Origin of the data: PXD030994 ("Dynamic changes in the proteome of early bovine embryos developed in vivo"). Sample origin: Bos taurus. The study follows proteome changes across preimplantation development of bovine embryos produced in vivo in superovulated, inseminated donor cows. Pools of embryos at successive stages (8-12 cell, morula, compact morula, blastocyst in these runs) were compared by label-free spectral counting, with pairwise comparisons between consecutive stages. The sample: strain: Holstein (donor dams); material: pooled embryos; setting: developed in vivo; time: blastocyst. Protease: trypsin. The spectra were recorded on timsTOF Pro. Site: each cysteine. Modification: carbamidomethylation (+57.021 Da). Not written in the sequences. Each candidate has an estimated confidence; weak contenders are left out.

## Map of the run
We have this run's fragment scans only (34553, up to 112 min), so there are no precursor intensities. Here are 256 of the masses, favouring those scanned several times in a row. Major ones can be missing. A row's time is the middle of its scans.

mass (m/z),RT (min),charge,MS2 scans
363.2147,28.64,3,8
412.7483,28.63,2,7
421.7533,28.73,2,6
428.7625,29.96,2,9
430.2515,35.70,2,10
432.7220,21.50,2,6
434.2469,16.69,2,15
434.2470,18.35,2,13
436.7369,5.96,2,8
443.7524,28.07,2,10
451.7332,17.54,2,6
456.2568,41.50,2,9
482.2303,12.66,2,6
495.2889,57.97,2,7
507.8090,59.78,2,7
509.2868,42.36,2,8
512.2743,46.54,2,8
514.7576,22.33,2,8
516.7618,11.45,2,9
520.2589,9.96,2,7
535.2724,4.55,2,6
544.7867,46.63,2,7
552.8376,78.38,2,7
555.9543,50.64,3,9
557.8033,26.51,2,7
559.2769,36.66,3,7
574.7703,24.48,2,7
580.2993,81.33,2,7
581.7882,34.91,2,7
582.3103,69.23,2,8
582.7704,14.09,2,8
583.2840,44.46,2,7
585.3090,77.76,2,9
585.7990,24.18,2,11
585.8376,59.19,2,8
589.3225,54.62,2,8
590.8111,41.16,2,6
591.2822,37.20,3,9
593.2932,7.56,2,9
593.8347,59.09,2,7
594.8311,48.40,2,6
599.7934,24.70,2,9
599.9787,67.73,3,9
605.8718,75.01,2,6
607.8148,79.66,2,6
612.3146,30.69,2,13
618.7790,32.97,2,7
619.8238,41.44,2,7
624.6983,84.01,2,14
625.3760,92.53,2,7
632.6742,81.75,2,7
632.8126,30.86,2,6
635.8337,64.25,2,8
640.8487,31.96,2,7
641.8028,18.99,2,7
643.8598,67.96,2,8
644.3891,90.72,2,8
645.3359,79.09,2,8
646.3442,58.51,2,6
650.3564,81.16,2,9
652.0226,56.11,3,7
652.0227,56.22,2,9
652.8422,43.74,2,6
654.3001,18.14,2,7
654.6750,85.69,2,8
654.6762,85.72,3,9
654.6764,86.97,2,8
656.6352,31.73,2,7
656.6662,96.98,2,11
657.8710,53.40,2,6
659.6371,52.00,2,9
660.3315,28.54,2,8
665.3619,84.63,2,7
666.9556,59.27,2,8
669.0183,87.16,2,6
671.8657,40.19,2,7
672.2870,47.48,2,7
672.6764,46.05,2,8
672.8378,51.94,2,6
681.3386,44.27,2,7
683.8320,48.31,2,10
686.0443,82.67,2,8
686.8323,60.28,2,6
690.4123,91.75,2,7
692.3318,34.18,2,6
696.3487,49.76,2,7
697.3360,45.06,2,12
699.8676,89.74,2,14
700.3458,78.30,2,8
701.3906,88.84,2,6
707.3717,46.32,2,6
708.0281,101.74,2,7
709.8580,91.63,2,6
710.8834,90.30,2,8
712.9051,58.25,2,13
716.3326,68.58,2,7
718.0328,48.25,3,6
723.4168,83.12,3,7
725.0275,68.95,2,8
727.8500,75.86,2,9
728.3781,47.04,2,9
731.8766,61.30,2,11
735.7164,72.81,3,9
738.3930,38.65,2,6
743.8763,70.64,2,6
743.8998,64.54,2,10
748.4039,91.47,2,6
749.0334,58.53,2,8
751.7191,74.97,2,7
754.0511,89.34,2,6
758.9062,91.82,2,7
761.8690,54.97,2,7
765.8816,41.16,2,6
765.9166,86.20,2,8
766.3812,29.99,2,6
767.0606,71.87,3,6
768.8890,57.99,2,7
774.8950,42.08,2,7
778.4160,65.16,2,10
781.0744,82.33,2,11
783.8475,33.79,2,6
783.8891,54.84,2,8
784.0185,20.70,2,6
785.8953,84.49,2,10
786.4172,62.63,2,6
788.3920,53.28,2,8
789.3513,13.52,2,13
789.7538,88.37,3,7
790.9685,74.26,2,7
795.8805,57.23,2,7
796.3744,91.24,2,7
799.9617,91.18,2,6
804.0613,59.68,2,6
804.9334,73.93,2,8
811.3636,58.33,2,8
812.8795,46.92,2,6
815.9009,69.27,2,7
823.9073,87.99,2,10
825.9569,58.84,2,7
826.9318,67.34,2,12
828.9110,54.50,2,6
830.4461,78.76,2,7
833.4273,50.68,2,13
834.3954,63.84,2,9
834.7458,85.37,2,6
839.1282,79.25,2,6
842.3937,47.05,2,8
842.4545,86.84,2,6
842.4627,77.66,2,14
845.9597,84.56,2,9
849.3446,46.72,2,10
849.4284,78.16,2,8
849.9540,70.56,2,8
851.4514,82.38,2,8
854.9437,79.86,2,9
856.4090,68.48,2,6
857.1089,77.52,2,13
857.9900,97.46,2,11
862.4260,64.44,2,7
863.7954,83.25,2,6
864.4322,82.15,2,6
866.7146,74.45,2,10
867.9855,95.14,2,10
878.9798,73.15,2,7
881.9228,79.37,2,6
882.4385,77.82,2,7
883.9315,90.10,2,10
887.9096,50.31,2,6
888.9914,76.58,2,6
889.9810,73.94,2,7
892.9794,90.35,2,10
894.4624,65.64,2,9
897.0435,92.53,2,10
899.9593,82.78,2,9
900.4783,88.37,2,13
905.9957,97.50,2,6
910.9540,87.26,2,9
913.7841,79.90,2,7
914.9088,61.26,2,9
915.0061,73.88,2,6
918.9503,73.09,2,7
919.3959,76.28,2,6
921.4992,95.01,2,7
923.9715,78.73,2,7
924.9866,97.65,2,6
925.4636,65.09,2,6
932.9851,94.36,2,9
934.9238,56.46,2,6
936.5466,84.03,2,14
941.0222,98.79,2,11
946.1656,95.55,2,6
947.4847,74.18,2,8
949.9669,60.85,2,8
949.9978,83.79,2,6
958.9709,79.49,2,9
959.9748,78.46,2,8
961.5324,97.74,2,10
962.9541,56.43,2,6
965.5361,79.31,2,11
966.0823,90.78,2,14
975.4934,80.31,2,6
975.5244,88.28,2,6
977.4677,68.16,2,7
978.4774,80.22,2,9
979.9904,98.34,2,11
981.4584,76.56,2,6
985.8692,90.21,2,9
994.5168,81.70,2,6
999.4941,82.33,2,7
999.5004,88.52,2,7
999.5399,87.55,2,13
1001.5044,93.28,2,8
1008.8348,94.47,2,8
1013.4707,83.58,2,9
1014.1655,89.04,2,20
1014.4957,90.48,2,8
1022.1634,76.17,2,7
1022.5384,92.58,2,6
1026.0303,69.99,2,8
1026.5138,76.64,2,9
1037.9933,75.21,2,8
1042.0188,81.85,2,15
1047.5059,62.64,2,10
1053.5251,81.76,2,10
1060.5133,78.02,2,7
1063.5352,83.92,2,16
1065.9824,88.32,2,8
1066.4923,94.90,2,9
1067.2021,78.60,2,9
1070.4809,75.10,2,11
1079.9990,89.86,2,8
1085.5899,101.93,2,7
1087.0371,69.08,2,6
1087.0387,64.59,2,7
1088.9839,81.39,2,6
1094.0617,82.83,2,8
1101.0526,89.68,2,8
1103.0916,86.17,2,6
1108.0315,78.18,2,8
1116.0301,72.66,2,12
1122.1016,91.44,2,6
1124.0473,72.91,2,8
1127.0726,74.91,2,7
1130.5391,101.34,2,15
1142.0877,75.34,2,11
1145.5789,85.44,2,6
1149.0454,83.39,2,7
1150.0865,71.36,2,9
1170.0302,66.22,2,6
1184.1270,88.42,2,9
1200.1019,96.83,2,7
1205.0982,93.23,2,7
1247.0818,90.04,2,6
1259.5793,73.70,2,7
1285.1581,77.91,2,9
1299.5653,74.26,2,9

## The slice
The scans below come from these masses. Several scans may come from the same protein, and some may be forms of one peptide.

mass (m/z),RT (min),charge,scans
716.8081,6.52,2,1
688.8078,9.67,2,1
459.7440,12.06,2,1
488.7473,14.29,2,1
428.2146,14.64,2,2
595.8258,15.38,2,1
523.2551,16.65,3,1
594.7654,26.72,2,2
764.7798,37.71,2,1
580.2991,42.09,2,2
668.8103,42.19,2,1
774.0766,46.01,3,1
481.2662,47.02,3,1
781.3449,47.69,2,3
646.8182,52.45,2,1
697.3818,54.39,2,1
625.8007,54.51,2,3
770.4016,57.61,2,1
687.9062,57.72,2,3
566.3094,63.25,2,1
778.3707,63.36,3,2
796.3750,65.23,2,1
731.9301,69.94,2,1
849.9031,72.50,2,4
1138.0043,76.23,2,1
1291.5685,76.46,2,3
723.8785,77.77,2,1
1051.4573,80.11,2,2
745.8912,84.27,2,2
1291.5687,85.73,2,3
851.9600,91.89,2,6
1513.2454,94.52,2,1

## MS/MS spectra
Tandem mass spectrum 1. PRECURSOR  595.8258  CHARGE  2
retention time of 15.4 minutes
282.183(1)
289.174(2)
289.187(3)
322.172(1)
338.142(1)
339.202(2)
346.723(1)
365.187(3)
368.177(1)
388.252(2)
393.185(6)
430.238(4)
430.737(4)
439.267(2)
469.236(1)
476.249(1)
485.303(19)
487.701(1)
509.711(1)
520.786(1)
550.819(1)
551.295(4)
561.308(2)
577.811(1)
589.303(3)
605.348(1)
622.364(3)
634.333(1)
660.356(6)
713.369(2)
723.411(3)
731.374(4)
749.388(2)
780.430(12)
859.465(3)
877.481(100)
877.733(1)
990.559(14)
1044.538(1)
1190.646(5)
Peptide call: AELPGTHPVAAK
Estimated confidence: 0.99
From: Uridine 5'-monophosphate synthase (UMPS, P31754)
Interpreted peaks: 289.19 y3, 339.20 PVAA internal, 388.25 y4, 393.19 PGTH internal, 430.24 y9-H2O++, 430.74 y9-NH3++, 485.30 y5, 551.30 y11-H2O++, 589.30 PGTHPV internal, 605.35 y6-NH3, 622.36 y6, 723.41 y7, 780.43 y8, 859.47 y9-H2O, 877.48 y9, 990.56 y10, 1044.54 b11, 1190.65 p

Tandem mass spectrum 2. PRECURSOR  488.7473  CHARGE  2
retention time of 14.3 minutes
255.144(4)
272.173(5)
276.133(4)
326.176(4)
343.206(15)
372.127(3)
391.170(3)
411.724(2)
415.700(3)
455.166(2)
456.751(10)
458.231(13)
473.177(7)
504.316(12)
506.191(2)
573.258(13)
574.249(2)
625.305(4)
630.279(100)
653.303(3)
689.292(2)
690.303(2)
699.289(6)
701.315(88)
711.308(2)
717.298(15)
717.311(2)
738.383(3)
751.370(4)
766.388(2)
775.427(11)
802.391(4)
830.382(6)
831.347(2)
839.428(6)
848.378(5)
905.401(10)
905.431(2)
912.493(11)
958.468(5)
Peptide call: HSM[Oxidation]TPFLK
Estimated confidence: 0.99
From: Asparagine synthetase [glutamine-hydrolyzing] (ASNS, Q1LZA3)
Interpreted peaks: 372.13 b3, 415.70 b7++, 455.17 b4-H2O, 456.75 p-CH4SO++, 473.18 b4, 504.32 y4, 653.30 b6-CH4SO, 699.29 b6-H2O, 717.30 b6, 766.39 b7-CH4SO, 775.43 y7-CH4SO, 802.39 a7, 830.38 b7, 839.43 y7

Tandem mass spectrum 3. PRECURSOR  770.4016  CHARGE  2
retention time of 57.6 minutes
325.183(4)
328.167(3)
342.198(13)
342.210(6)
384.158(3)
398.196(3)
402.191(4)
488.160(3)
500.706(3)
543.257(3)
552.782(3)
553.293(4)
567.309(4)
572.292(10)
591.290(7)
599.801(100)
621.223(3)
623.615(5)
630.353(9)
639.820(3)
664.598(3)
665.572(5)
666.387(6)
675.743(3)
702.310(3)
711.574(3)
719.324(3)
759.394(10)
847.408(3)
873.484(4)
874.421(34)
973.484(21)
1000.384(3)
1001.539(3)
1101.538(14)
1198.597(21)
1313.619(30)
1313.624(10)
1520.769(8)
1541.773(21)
Peptide call: LIDPQVDENEVLR
Estimated confidence: 0.99
From: E3 ubiquitin-protein ligase RNF213 (LOC509283, A0A3Q1LV49)
Interpreted peaks: 325.18 PQV internal, 342.20 b3, 488.16 DENE internal, 567.31 b5, 591.29 y10-NH3++, 599.80 y10++, 630.35 y5, 759.39 y6, 874.42 y7, 973.48 y8, 1101.54 y9, 1198.60 y10, 1313.62 y11

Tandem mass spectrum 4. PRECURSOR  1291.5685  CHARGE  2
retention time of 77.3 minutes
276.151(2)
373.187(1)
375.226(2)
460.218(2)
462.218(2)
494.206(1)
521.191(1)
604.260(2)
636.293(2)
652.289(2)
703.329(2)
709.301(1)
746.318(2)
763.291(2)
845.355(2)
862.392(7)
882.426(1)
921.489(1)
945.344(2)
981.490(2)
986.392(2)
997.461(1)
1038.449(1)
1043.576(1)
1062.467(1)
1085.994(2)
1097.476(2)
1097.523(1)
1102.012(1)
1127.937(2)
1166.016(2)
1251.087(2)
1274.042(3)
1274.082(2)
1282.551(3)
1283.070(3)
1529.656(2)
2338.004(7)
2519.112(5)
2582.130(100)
Peptide call: IMQSSSEVGYDAM[Oxidation]LGDFVNM[Oxidation]VEK
Estimated confidence: 0.90
From: 60 kDa heat shock protein, mitochondrial (HSPD1, P31081)
Interpreted peaks: 276.15 y2, 373.19 b3, 375.23 y3, 460.22 b4, 636.29 y5, 845.36 b8-NH3, 862.39 b8, 882.43 y7, 997.46 y8, 1282.55 p-H2O++, 1283.07 p-NH3++, 2338.00 y21, 2582.13 p

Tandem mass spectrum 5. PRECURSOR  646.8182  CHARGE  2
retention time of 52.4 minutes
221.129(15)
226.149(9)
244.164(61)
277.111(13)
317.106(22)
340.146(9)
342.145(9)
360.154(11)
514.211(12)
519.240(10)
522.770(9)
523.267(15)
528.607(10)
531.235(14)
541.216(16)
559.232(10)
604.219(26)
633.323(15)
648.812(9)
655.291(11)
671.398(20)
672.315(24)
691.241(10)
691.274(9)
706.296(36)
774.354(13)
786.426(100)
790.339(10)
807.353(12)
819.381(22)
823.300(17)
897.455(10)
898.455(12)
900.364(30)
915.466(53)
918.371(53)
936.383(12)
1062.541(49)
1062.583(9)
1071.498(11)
Peptide call: ETFEDSNLIPK
Estimated confidence: 0.99
From: Asparagine synthetase [glutamine-hydrolyzing] (ASNS, Q1LZA3)
Interpreted peaks: 244.16 y2, 317.11 DSN internal, 360.15 b3-H2O, 522.77 y9-H2O++, 604.22 b5-H2O, 671.40 y6, 786.43 y7, 823.30 b7, 897.46 y8-H2O, 915.47 y8, 918.37 b8-H2O, 936.38 b8, 1062.54 y9

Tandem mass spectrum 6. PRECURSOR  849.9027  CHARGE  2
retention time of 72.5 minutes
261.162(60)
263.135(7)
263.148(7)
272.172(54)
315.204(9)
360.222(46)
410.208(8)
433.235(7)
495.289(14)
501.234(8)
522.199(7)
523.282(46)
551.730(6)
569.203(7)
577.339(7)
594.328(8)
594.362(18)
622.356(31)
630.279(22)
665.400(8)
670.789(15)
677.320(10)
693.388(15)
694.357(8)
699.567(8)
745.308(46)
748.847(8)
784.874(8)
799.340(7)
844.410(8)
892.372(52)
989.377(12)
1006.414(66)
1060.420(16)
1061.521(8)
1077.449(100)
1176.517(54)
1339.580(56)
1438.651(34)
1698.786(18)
Peptide call: FLVYVANFDENDPR
Estimated confidence: 0.99
From: Rab GDP dissociation inhibitor beta (GDI2, P50397)
Interpreted peaks: 261.16 b2, 263.14 VY internal, 272.17 y2, 360.22 b3, 495.29 a4, 501.23 y4, 523.28 b4, 594.36 a5, 622.36 b5, 630.28 y5, 665.40 a6, 693.39 b6, 745.31 y6, 892.37 y7, 989.38 y8-NH3, 1006.41 y8, 1060.42 y9-NH3, 1077.45 y9, 1176.52 y10, 1339.58 y11, 1438.65 y12, 1698.79 p

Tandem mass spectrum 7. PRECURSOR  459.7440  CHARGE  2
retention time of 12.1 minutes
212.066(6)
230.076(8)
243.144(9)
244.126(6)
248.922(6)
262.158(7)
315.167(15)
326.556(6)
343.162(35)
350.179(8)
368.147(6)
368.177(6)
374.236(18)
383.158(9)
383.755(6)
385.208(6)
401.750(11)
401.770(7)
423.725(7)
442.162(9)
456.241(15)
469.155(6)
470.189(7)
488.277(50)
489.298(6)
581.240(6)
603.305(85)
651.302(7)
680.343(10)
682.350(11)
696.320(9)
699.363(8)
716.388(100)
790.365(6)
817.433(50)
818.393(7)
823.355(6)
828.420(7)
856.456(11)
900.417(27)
Peptide call: TTIDNLNK
Estimated confidence: 0.99
From: Glutaminyl-peptide cyclotransferase (QPCT, Q28120)
Interpreted peaks: 230.08 DN internal, 243.14 y2-H2O, 244.13 y2-NH3, 374.24 y3, 456.24 IDNL internal, 488.28 y4, 603.31 y5, 699.36 y6-NH3, 716.39 y6, 817.43 y7

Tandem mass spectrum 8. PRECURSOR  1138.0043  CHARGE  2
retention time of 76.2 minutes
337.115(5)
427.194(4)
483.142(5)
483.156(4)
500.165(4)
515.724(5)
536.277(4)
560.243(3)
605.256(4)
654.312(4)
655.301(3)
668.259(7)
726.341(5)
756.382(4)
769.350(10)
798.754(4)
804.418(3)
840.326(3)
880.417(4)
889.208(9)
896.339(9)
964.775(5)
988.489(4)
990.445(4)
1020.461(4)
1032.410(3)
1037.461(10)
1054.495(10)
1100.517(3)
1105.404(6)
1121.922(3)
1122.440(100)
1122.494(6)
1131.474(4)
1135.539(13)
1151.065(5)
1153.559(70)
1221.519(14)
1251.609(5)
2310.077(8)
Peptide call: DPSQNINWVVPEGGGGPAYNGM[Oxidation]
Estimated confidence: 0.90
From: Electron transfer flavoprotein-ubiquinone oxidoreductase, mitochondrial (ETFDH, Q2KIG0)
Interpreted peaks: 337.12 y3, 427.19 PSQN internal, 483.16 y4-NH3, 655.30 b6, 668.26 y6, 769.35 b7, 1037.46 b9-NH3, 1054.50 b9, 1105.40 y12-NH3, 1122.44 y12, 1135.54 b10-H2O, 1153.56 b10, 1221.52 y13

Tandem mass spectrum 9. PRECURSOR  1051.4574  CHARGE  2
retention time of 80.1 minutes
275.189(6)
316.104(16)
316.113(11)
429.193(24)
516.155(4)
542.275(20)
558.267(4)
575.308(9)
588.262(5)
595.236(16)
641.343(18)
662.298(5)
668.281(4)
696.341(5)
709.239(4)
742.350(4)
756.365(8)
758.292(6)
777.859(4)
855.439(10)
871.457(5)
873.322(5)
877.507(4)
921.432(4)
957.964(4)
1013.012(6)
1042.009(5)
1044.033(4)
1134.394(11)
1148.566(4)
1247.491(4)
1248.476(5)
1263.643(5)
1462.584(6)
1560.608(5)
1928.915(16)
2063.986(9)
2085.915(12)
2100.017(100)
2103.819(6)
Peptide call: AEDLIVDVINM[Oxidation]DYGM[Oxidation]EDK
Estimated confidence: 0.99
From: Deoxynucleoside triphosphate triphosphohydrolase SAMHD1 (SAMHD1, Q0VCA5)
Interpreted peaks: 316.11 b3, 429.19 b4, 542.28 b5, 595.24 y5, 641.34 b6, 756.37 b7, 758.29 y6, 855.44 b8, 873.32 y7, 1134.39 y9, 1247.49 y10, 1560.61 y13

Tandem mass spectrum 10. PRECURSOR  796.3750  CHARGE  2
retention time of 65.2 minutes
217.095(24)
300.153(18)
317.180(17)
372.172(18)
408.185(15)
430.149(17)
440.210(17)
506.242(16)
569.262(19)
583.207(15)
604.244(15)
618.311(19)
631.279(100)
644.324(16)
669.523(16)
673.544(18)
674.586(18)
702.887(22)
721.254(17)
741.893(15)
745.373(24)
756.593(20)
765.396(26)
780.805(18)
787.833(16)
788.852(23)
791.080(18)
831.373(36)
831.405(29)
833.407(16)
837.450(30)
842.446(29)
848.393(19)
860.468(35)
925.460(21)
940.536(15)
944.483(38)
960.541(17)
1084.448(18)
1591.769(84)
Peptide call: FSSYYLSLPPDM[Oxidation]R
Estimated confidence: 0.90
From: Asparagine synthetase [glutamine-hydrolyzing] (ASNS, Q1LZA3)
Interpreted peaks: 217.10 b2-H2O, 631.28 y5, 831.41 y7, 848.39 b7, 944.48 y8

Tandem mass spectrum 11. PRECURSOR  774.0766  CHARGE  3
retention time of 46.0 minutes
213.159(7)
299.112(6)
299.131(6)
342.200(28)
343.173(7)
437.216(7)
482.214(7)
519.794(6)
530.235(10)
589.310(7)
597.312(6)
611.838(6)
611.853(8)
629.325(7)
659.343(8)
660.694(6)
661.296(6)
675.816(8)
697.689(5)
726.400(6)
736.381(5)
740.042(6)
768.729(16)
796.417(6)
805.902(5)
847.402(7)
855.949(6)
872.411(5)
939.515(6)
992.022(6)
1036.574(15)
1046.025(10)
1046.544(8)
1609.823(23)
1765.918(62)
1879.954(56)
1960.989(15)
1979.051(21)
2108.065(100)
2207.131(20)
Peptide call: IVEVNGVCVEGKPHGEVVSAIK
Estimated confidence: 0.90
From: Na(+)/H(+) exchange regulatory cofactor NHE-RF1 (NHERF1, Q3SZK8)
Interpreted peaks: 213.16 b2, 342.20 b3, 736.38 y21+++, 796.42 y15-H2O++, 939.52 y9, 1036.57 y10, 1046.03 y20-NH3++, 1609.82 y15, 1765.92 y17, 1879.95 y18, 2108.07 y20, 2207.13 y21

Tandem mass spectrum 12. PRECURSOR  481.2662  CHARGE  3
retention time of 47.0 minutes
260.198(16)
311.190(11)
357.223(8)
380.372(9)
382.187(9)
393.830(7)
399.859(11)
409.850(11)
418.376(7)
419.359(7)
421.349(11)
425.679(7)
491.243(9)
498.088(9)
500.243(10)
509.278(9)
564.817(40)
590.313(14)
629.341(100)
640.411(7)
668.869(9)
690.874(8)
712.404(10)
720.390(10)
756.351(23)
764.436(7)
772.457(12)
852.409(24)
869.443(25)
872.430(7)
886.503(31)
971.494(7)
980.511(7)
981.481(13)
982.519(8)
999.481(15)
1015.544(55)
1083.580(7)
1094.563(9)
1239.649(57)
Peptide call: ALELENDRLQLK
Estimated confidence: 0.99
From: Lamin-B2 (LMNB2, F1MJI7)
Interpreted peaks: 260.20 y2, 564.82 y9++, 629.34 y10++, 640.41 y5-NH3, 772.46 y6, 886.50 y7, 1015.54 y8, 1239.65 y10-H2O

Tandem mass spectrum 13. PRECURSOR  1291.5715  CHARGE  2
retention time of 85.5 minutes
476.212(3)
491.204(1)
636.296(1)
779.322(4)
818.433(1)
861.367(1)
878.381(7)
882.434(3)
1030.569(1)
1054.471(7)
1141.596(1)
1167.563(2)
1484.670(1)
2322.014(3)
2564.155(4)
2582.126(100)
Peptide call: IM[Oxidation]QSSSEVGYDAMLGDFVNM[Oxidation]VEK
Estimated confidence: 0.90
From: 60 kDa heat shock protein, mitochondrial (HSPD1, P31081)
Interpreted peaks: 476.21 b4, 636.30 y5, 779.32 b7, 818.43 y7-CH4SO, 861.37 b8-NH3, 878.38 b8, 882.43 y7, 1054.47 y9, 1167.56 y10, 1484.67 y13, 2322.01 y21, 2582.13 p

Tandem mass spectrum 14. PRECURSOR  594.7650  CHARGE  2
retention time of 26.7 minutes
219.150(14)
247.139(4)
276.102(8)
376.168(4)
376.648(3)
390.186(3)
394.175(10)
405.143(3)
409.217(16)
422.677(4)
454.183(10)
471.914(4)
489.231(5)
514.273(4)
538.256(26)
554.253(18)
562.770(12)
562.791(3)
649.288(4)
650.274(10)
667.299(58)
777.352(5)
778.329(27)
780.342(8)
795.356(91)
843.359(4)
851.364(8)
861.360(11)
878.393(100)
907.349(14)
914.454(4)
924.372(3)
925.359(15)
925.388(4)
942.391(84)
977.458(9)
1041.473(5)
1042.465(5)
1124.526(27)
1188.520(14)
Peptide call: FVM[Oxidation]QEEFSR
Estimated confidence: 0.99
From: Protein disulfide-isomerase A3 (PDIA3, P38657)
Interpreted peaks: 219.15 a2, 247.14 b2, 376.17 b3-H2O, 394.18 b3, 405.14 M[Oxidation]QE internal, 409.22 y3, 538.26 y4, 562.77 p-CH4SO++, 649.29 y5-H2O, 650.27 y5-NH3, 667.30 y5, 777.35 y6-H2O, 778.33 y6-NH3, 795.36 y6, 878.39 y7-CH4SO, 924.37 y7-H2O, 925.36 y7-NH3, 942.39 y7, 977.46 y8-CH4SO, 1041.47 y8, 1188.52 p

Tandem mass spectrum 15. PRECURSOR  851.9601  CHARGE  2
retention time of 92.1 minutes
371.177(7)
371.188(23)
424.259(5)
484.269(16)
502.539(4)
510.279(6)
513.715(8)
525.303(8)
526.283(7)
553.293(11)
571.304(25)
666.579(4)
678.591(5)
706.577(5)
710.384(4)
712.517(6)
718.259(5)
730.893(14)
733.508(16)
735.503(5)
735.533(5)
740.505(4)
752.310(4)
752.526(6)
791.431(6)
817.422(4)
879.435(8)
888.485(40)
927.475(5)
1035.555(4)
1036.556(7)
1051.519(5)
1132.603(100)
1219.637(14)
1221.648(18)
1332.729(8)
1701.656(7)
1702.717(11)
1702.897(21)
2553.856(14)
Peptide call: LEQISPFPFDLIQR
Estimated confidence: 0.99
From: 2-oxoglutarate dehydrogenase-like, mitochondrial (OGDHL, A0A3Q1MWU4)
Interpreted peaks: 371.19 b3, 484.27 b4, 553.29 b5-H2O, 571.30 b5, 730.89 y12++, 791.43 y6, 888.49 y7, 1035.56 y8, 1132.60 y9, 1219.64 y10, 1332.73 y11, 1702.90 p

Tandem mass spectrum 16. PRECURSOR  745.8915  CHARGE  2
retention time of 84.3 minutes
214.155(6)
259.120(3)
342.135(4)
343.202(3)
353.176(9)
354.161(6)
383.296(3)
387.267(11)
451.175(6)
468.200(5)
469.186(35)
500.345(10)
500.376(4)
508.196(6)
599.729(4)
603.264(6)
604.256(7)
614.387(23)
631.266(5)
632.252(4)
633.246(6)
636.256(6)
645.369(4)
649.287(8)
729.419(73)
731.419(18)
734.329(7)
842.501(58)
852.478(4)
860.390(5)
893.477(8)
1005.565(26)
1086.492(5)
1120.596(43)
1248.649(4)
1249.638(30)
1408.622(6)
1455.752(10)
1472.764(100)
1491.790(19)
Peptide call: QLEDYIDNLLVR
Estimated confidence: 0.99
From: Rab11 family-interacting protein 1 (RAB11FIP1, E1BKQ2)
Interpreted peaks: 214.16 a2, 343.20 a3, 353.18 b3-H2O, 354.16 b3-NH3, 387.27 y3, 468.20 b4-H2O, 469.19 b4-NH3, 500.35 y4, 614.39 y5, 631.27 b5-H2O, 632.25 b5-NH3, 649.29 b5, 729.42 y6, 842.50 y7, 1005.57 y8, 1086.49 b9-H2O, 1120.60 y9, 1249.64 y10

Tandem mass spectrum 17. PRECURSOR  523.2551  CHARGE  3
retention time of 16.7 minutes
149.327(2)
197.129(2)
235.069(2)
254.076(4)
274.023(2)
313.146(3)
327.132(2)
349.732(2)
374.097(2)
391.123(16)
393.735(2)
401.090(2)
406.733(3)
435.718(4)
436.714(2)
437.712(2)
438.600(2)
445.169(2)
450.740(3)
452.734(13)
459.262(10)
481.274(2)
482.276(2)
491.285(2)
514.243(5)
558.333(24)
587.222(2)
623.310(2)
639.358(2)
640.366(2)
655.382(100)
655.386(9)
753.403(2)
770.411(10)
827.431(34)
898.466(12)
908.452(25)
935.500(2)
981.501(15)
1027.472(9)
Peptide call: none found

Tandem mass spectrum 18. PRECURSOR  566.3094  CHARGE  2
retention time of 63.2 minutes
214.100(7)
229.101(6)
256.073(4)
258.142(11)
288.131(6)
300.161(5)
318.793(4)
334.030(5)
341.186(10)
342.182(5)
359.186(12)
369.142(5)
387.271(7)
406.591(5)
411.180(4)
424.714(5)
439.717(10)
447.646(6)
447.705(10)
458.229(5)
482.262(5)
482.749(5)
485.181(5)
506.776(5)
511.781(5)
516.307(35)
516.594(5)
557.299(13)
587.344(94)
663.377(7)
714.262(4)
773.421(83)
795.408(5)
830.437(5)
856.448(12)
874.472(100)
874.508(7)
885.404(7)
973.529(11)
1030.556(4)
Peptide call: TGVTWAEVLR
Estimated confidence: 0.99
From: Tubulin-specific chaperone E (TBCE, Q32KS0)
Interpreted peaks: 258.14 b3, 288.13 TW internal, 359.19 b4, 387.27 y3, 506.78 y9-H2O++, 516.31 y4, 557.30 p-H2O++, 587.34 y5, 773.42 y6, 856.45 y7-H2O, 874.47 y7, 973.53 y8, 1030.56 y9

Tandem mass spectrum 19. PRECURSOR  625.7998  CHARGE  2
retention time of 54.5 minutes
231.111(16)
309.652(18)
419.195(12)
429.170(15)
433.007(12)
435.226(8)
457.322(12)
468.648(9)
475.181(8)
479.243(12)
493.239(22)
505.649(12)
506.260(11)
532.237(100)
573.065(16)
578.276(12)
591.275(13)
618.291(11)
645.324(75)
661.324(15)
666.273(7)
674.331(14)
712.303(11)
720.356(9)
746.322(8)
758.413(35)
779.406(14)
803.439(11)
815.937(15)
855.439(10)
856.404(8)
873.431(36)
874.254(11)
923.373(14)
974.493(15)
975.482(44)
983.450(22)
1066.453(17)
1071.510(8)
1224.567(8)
Peptide call: EFTDLLNQDR
Estimated confidence: 0.90
From: Transcription factor AP-2 gamma (TFAP2C, A0AAA9T8N1)
Interpreted peaks: 475.18 b4-H2O, 479.24 y8-NH3++, 645.32 y5, 758.41 y6, 855.44 y7-H2O, 856.40 y7-NH3, 873.43 y7, 974.49 y8

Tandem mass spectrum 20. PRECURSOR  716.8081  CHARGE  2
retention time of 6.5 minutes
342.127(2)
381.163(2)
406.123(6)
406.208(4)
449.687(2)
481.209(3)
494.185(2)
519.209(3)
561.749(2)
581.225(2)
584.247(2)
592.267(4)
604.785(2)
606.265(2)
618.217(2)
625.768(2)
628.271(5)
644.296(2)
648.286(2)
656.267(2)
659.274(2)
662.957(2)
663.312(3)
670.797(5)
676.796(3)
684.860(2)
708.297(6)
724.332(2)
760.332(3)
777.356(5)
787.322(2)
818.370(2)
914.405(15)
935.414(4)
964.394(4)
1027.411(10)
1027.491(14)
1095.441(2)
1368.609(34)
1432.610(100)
Peptide call: M[Oxidation]EELHNQEMQK
Estimated confidence: 0.99
From: Splicing factor proline and glutamine rich (SFPQ, E1BQ37)
Interpreted peaks: 342.13 b3-CH4SO, 406.12 b3, 406.21 y3, 449.69 b7++, 519.21 b4, 592.27 b5-CH4SO, 628.27 a5, 656.27 b5, 663.31 y5, 708.30 p-NH3++, 760.33 y6-NH3, 777.36 y6, 914.41 y7, 1027.41 b8, 1027.49 y8, 1432.61 p

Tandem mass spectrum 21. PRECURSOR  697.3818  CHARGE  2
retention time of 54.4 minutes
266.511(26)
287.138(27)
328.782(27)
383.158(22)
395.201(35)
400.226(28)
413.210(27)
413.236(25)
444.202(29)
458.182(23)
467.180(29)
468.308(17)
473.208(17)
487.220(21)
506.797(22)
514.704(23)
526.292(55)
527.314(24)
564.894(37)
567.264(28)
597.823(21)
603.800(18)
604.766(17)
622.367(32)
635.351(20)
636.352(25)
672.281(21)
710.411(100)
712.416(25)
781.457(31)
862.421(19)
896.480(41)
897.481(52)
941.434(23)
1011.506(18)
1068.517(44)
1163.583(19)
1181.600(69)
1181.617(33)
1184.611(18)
Peptide call: VLLGDDAALLEHK
Estimated confidence: 0.99
From: Nuclear pore complex protein Nup85 (NUP85, Q3ZC98)
Interpreted peaks: 395.20 y3-H2O, 413.21 y3, 526.29 y4, 622.37 y5-NH3, 710.41 y6, 781.46 y7, 896.48 y8, 1011.51 y9, 1068.52 y10, 1163.58 y11-H2O, 1181.62 y11

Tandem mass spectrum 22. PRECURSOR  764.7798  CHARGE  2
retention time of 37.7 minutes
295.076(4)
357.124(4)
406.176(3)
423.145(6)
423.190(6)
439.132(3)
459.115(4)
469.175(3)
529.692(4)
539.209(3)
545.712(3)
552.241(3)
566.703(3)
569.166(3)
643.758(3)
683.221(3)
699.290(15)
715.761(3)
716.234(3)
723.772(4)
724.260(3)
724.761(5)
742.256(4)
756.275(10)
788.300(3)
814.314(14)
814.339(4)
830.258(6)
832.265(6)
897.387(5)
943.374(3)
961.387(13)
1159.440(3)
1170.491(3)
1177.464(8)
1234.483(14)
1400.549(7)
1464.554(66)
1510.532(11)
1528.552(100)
Peptide call: M[Dioxidation]MGSEFDFEEM[Oxidation]K
Estimated confidence: 0.45
Lower-ranked matches: MM[Dioxidation]GSEFDFEEM[Oxidation]K, 0.40
From: Rab GDP dissociation inhibitor beta (GDI2, P50397)
Interpreted peaks (top candidate): 295.08 b2, 423.19 y3, 439.13 b4, 539.21 EFDF internal, 545.71 y8++, 552.24 y4, 699.29 y5, 756.28 p-NH3++, 814.34 y6, 830.26 b7, 897.39 y7-CH4SO, 943.37 y7-H2O, 961.39 y7, 1159.44 y9-H2O, 1170.49 y10-CH4SO, 1177.46 y9, 1234.48 y10, 1528.55 p

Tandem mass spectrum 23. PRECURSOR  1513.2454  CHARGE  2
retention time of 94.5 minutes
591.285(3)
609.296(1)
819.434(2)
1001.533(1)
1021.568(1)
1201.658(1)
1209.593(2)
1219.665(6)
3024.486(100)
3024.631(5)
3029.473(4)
Peptide call: LFNSFPITVTVPQEVSSPDFMENAVEK
Estimated confidence: 0.60
Lower-ranked matches: anything else, 0.40
From: Clusterin (F1MWI1), if the peptide is right
Interpreted peaks: 591.29 b5-H2O, 609.30 b5, 819.43 b7, 1001.53 b9-H2O, 1201.66 b11-H2O, 1219.67 b11

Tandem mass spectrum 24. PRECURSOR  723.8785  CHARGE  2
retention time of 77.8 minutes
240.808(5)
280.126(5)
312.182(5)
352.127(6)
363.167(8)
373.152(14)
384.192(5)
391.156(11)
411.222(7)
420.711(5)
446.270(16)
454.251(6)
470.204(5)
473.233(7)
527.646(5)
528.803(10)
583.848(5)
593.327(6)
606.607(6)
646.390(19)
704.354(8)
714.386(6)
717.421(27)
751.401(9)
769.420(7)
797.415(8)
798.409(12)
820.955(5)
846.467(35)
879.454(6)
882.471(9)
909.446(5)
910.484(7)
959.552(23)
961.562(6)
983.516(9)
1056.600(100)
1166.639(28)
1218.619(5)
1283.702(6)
Peptide call: FDQPLEASIWLK
Estimated confidence: 0.99
From: Small ribosomal subunit protein mS29 (DAP3, A0A452DHU5)
Interpreted peaks: 363.17 a3, 373.15 b3-H2O, 391.16 b3, 411.22 PLEA internal, 446.27 y3, 470.20 b4-H2O, 528.80 y9++, 646.39 y5, 717.42 y6, 846.47 y7, 959.55 y8, 1056.60 y9, 1166.64 y10-H2O

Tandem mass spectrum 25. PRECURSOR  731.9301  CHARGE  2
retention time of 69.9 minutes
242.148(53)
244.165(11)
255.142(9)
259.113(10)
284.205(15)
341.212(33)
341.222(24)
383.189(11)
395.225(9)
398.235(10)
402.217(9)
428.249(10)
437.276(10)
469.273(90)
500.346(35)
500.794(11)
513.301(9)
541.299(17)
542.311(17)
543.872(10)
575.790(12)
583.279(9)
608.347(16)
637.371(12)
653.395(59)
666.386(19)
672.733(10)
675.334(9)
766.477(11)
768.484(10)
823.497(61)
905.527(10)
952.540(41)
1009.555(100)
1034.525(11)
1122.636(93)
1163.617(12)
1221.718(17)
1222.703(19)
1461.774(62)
Peptide call: LQVLGEGLLAPQPK
Estimated confidence: 0.99
From: Leucine rich alpha-2-glycoprotein 1 (LRG1, A0AAA9TBW3)
Interpreted peaks: 242.15 b2, 244.17 y2, 341.21 b3, 398.24 QVLG internal, 437.28 b4-NH3, 469.27 y4, 653.40 y6, 666.39 y13-H2O++, 766.48 y7, 823.50 y8, 952.54 y9, 1009.56 y10, 1122.64 y11, 1221.72 y12

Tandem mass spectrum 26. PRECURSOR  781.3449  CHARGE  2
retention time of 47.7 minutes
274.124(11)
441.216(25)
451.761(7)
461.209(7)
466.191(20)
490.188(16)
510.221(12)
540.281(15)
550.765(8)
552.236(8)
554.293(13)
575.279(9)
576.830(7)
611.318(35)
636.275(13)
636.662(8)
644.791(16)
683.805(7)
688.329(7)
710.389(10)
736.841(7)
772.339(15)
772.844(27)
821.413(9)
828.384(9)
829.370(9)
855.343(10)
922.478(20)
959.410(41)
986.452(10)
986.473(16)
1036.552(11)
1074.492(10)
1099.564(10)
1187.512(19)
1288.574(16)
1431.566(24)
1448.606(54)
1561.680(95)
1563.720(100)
Peptide call: LCTDLMNCLHER
Estimated confidence: 0.99
From: Protein kinase C and casein kinase substrate in neurons 2 (PACSIN2, Q1RMR9)
Interpreted peaks: 274.12 b2, 441.22 y3, 461.21 TDLM internal, 490.19 b4, 636.28 y10-NH3++, 644.79 y10++, 772.34 p-H2O++, 772.84 p-NH3++, 828.38 y6, 959.41 y7, 1187.51 y9, 1288.57 y10, 1431.57 y11-NH3, 1448.61 y11, 1561.68 p

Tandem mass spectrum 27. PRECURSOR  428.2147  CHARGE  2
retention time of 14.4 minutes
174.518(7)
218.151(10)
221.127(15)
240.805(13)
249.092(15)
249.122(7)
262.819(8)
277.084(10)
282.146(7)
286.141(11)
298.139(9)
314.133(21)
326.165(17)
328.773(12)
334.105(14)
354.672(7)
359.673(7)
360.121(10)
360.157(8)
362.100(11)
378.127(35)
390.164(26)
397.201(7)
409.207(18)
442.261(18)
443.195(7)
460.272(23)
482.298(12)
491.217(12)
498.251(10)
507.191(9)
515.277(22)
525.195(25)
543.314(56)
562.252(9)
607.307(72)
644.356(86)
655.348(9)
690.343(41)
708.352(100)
Peptide call: FTM[Oxidation]ELAK
Estimated confidence: 0.99
From: Glutamate dehydrogenase 1, mitochondrial (GLUD1, P00366)
Interpreted peaks: 218.15 y2, 221.13 a2, 249.12 b2, 360.12 TM[Oxidation]E-H2O internal, 378.13 TM[Oxidation]E internal, 390.16 M[Oxidation]EL internal, 442.26 y4-H2O, 460.27 y4, 507.19 b4-H2O, 525.20 b4, 607.31 y5, 644.36 y6-CH4SO, 690.34 y6-H2O, 708.35 y6

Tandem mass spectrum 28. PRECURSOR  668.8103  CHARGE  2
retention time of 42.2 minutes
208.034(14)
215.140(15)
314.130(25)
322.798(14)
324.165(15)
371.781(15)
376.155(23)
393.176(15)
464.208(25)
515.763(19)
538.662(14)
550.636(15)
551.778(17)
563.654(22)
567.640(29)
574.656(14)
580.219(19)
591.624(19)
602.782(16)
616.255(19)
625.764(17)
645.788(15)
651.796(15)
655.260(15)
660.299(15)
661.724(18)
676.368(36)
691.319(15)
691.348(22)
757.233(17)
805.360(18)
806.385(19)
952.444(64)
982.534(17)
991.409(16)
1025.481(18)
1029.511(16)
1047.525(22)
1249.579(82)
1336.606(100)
Peptide call: SPEAFNNLAMDK
Estimated confidence: 0.99
From: Sodium-dependent phosphate transport protein 2B (SLC34A2, Q27960)
Interpreted peaks: 314.13 b3, 376.16 y3-NH3, 393.18 y3, 464.21 y4, 660.30 p-NH3++, 691.35 y6, 952.44 y8, 1249.58 y11, 1336.61 p

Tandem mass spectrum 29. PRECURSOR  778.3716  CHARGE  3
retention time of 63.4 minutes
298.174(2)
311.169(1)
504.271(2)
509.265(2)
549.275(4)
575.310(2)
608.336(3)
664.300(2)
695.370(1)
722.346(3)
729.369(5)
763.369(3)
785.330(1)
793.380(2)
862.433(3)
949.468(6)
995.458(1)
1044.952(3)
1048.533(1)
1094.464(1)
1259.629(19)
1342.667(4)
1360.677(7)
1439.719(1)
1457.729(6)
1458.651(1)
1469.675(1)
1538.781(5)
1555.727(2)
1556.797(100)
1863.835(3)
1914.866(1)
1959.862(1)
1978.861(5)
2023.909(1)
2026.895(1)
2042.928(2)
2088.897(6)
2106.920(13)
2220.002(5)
Peptide call: ILQDYIEHQVDDAAM[Oxidation]ASAAQK
Estimated confidence: 0.99
From: Asparagine synthetase [glutamine-hydrolyzing] (ASNS, Q1LZA3)
Interpreted peaks: 504.27 y5, 575.31 y6, 722.35 y7, 729.37 b6-NH3, 793.38 y8, 1044.95 y19-H2O++, 1094.46 y11, 1458.65 y14, 1469.68 b12, 1863.84 y17, 1914.87 y18-CH4SO, 1978.86 y18, 2042.93 y19-CH4SO, 2088.90 y19-H2O, 2106.92 y19, 2220.00 y20
Apparently also in the isolation window: VPTPNVSVVDLTCR, charge 2, m/z 778.90; its peaks: 298.17 b3, 509.27 b5, 549.28 y4, 608.34 b6, 664.30 y5, 695.37 b7, 763.37 y6, 862.43 y7, 949.47 y8, 1048.53 y9, 1259.63 y11, 1360.68 y12, 1457.73 y13

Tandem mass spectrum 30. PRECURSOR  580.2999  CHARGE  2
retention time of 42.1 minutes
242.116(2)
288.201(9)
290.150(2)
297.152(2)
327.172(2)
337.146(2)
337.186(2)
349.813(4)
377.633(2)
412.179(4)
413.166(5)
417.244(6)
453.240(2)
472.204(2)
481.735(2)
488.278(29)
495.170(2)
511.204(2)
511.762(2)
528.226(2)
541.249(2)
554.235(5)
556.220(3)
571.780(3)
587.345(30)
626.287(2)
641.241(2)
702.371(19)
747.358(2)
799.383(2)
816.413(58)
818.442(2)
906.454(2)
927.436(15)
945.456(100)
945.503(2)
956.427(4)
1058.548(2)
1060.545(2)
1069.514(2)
Peptide call: TLENDVAELR
Estimated confidence: 0.99
From: Lamin-B2 (LMNB2, F1MJI7)
Interpreted peaks: 288.20 y2, 417.24 y3, 488.28 y4, 556.22 b5-NH3, 571.78 p-NH3++, 587.35 y5, 702.37 y6, 799.38 y7-NH3, 816.41 y7, 927.44 y8-H2O, 945.46 y8, 1058.55 y9

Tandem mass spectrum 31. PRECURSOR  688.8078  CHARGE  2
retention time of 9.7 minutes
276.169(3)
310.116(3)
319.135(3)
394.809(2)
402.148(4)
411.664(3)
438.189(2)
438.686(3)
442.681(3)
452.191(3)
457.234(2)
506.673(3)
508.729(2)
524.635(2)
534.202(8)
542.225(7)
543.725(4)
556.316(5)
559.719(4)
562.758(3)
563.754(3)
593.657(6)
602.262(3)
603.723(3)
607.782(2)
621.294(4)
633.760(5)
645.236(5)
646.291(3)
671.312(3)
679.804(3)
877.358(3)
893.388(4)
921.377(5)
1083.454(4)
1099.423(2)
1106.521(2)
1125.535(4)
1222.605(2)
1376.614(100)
Peptide call: HDGSHEGTVYFK
Estimated confidence: 0.90
From: Tubulin-specific chaperone E (TBCE, Q32KS0)
Interpreted peaks: 276.17 y2-H2O, 310.12 b3, 534.20 b5, 556.32 y4, 645.24 b6-H2O, 1083.45 b10, 1106.52 y10-H2O

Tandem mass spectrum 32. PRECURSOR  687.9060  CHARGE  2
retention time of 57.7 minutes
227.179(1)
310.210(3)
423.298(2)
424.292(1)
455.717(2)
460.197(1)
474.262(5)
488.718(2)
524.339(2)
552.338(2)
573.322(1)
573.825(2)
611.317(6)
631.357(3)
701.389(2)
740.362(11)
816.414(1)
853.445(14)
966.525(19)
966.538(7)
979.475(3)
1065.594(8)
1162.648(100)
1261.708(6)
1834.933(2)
Peptide call: IVPVLLEHGLER
Estimated confidence: 0.99
From: DNA ligase (LIG1, A0A3S5ZPU0)
Interpreted peaks: 310.21 b3, 474.26 y4, 611.32 y5, 631.36 y11++, 740.36 y6, 853.45 y7, 966.53 y8, 1065.59 y9, 1162.65 y10, 1261.71 y11

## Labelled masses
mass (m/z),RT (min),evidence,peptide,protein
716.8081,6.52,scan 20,M[Oxidation]EELHNQEMQK,SFPQ
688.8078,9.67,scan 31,HDGSHEGTVYFK,TBCE
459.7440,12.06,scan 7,TTIDNLNK,QPCT
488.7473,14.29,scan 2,HSM[Oxidation]TPFLK,ASNS
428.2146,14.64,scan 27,FTM[Oxidation]ELAK,GLUD1
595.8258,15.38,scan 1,AELPGTHPVAAK,UMPS
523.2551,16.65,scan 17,unassigned,-
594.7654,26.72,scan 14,FVM[Oxidation]QEEFSR,PDIA3
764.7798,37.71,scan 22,M[Dioxidation]MGSEFDFEEM[Oxidation]K (site uncertain),GDI2
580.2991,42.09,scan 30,TLENDVAELR,LMNB2
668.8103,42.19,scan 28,SPEAFNNLAMDK,SLC34A2
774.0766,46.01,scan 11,IVEVNGVCVEGKPHGEVVSAIK,NHERF1
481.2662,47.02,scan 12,ALELENDRLQLK,LMNB2
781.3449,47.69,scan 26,LCTDLMNCLHER,PACSIN2
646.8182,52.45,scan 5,ETFEDSNLIPK,ASNS
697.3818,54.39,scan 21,VLLGDDAALLEHK,NUP85
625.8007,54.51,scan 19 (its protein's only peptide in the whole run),EFTDLLNQDR,TFAP2C (rests on one peptide)
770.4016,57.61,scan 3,LIDPQVDENEVLR,E3 ubiquitin-protein ligase RNF213 (A0A3Q1LV49)
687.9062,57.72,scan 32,IVPVLLEHGLER,LIG1
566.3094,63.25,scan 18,TGVTWAEVLR,TBCE
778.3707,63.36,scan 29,ILQDYIEHQVDDAAM[Oxidation]ASAAQK,ASNS
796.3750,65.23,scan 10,FSSYYLSLPPDM[Oxidation]R,ASNS
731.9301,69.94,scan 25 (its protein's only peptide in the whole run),LQVLGEGLLAPQPK,LRG1 (rests on one peptide)
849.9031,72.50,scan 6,FLVYVANFDENDPR,GDI2
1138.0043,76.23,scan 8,DPSQNINWVVPEGGGGPAYNGM[Oxidation],ETFDH
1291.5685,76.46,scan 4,IMQSSSEVGYDAM[Oxidation]LGDFVNM[Oxidation]VEK,HSPD1
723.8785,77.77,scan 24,FDQPLEASIWLK,DAP3
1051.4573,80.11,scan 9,AEDLIVDVINM[Oxidation]DYGM[Oxidation]EDK,SAMHD1
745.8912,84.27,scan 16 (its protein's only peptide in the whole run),QLEDYIDNLLVR,RAB11FIP1 (rests on one peptide)
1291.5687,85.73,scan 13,IM[Oxidation]QSSSEVGYDAMLGDFVNM[Oxidation]VEK,HSPD1
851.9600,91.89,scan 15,LEQISPFPFDLIQR,OGDHL
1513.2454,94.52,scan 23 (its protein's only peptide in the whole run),LFNSFPITVTVPQEVSSPDFMENAVEK (uncertain),"Clusterin (F1MWI1), if the peptide is right (rests on one peptide)"

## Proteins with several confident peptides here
- Scans 2, 5, 10 and 29: 4 peptides of Asparagine synthetase [glutamine-hydrolyzing] (ASNS, Q1LZA3). These scans cover residues 169-176, 425-437, 450-460 and 484-504 of its 561 residues.
- Scans 6 and 22: 2 peptides of Rab GDP dissociation inhibitor beta (GDI2, P50397). These scans cover residues 143-156 and 424-435 of its 445 residues.
- Scans 12 and 30: 2 peptides of Lamin-B2 (LMNB2, F1MJI7). These scans cover residues 70-81 and 176-185 of its 628 residues.
- Scans 18 and 31: 2 peptides of Tubulin-specific chaperone E (TBCE, Q32KS0). These scans cover residues 49-60 and 215-224 of its 528 residues.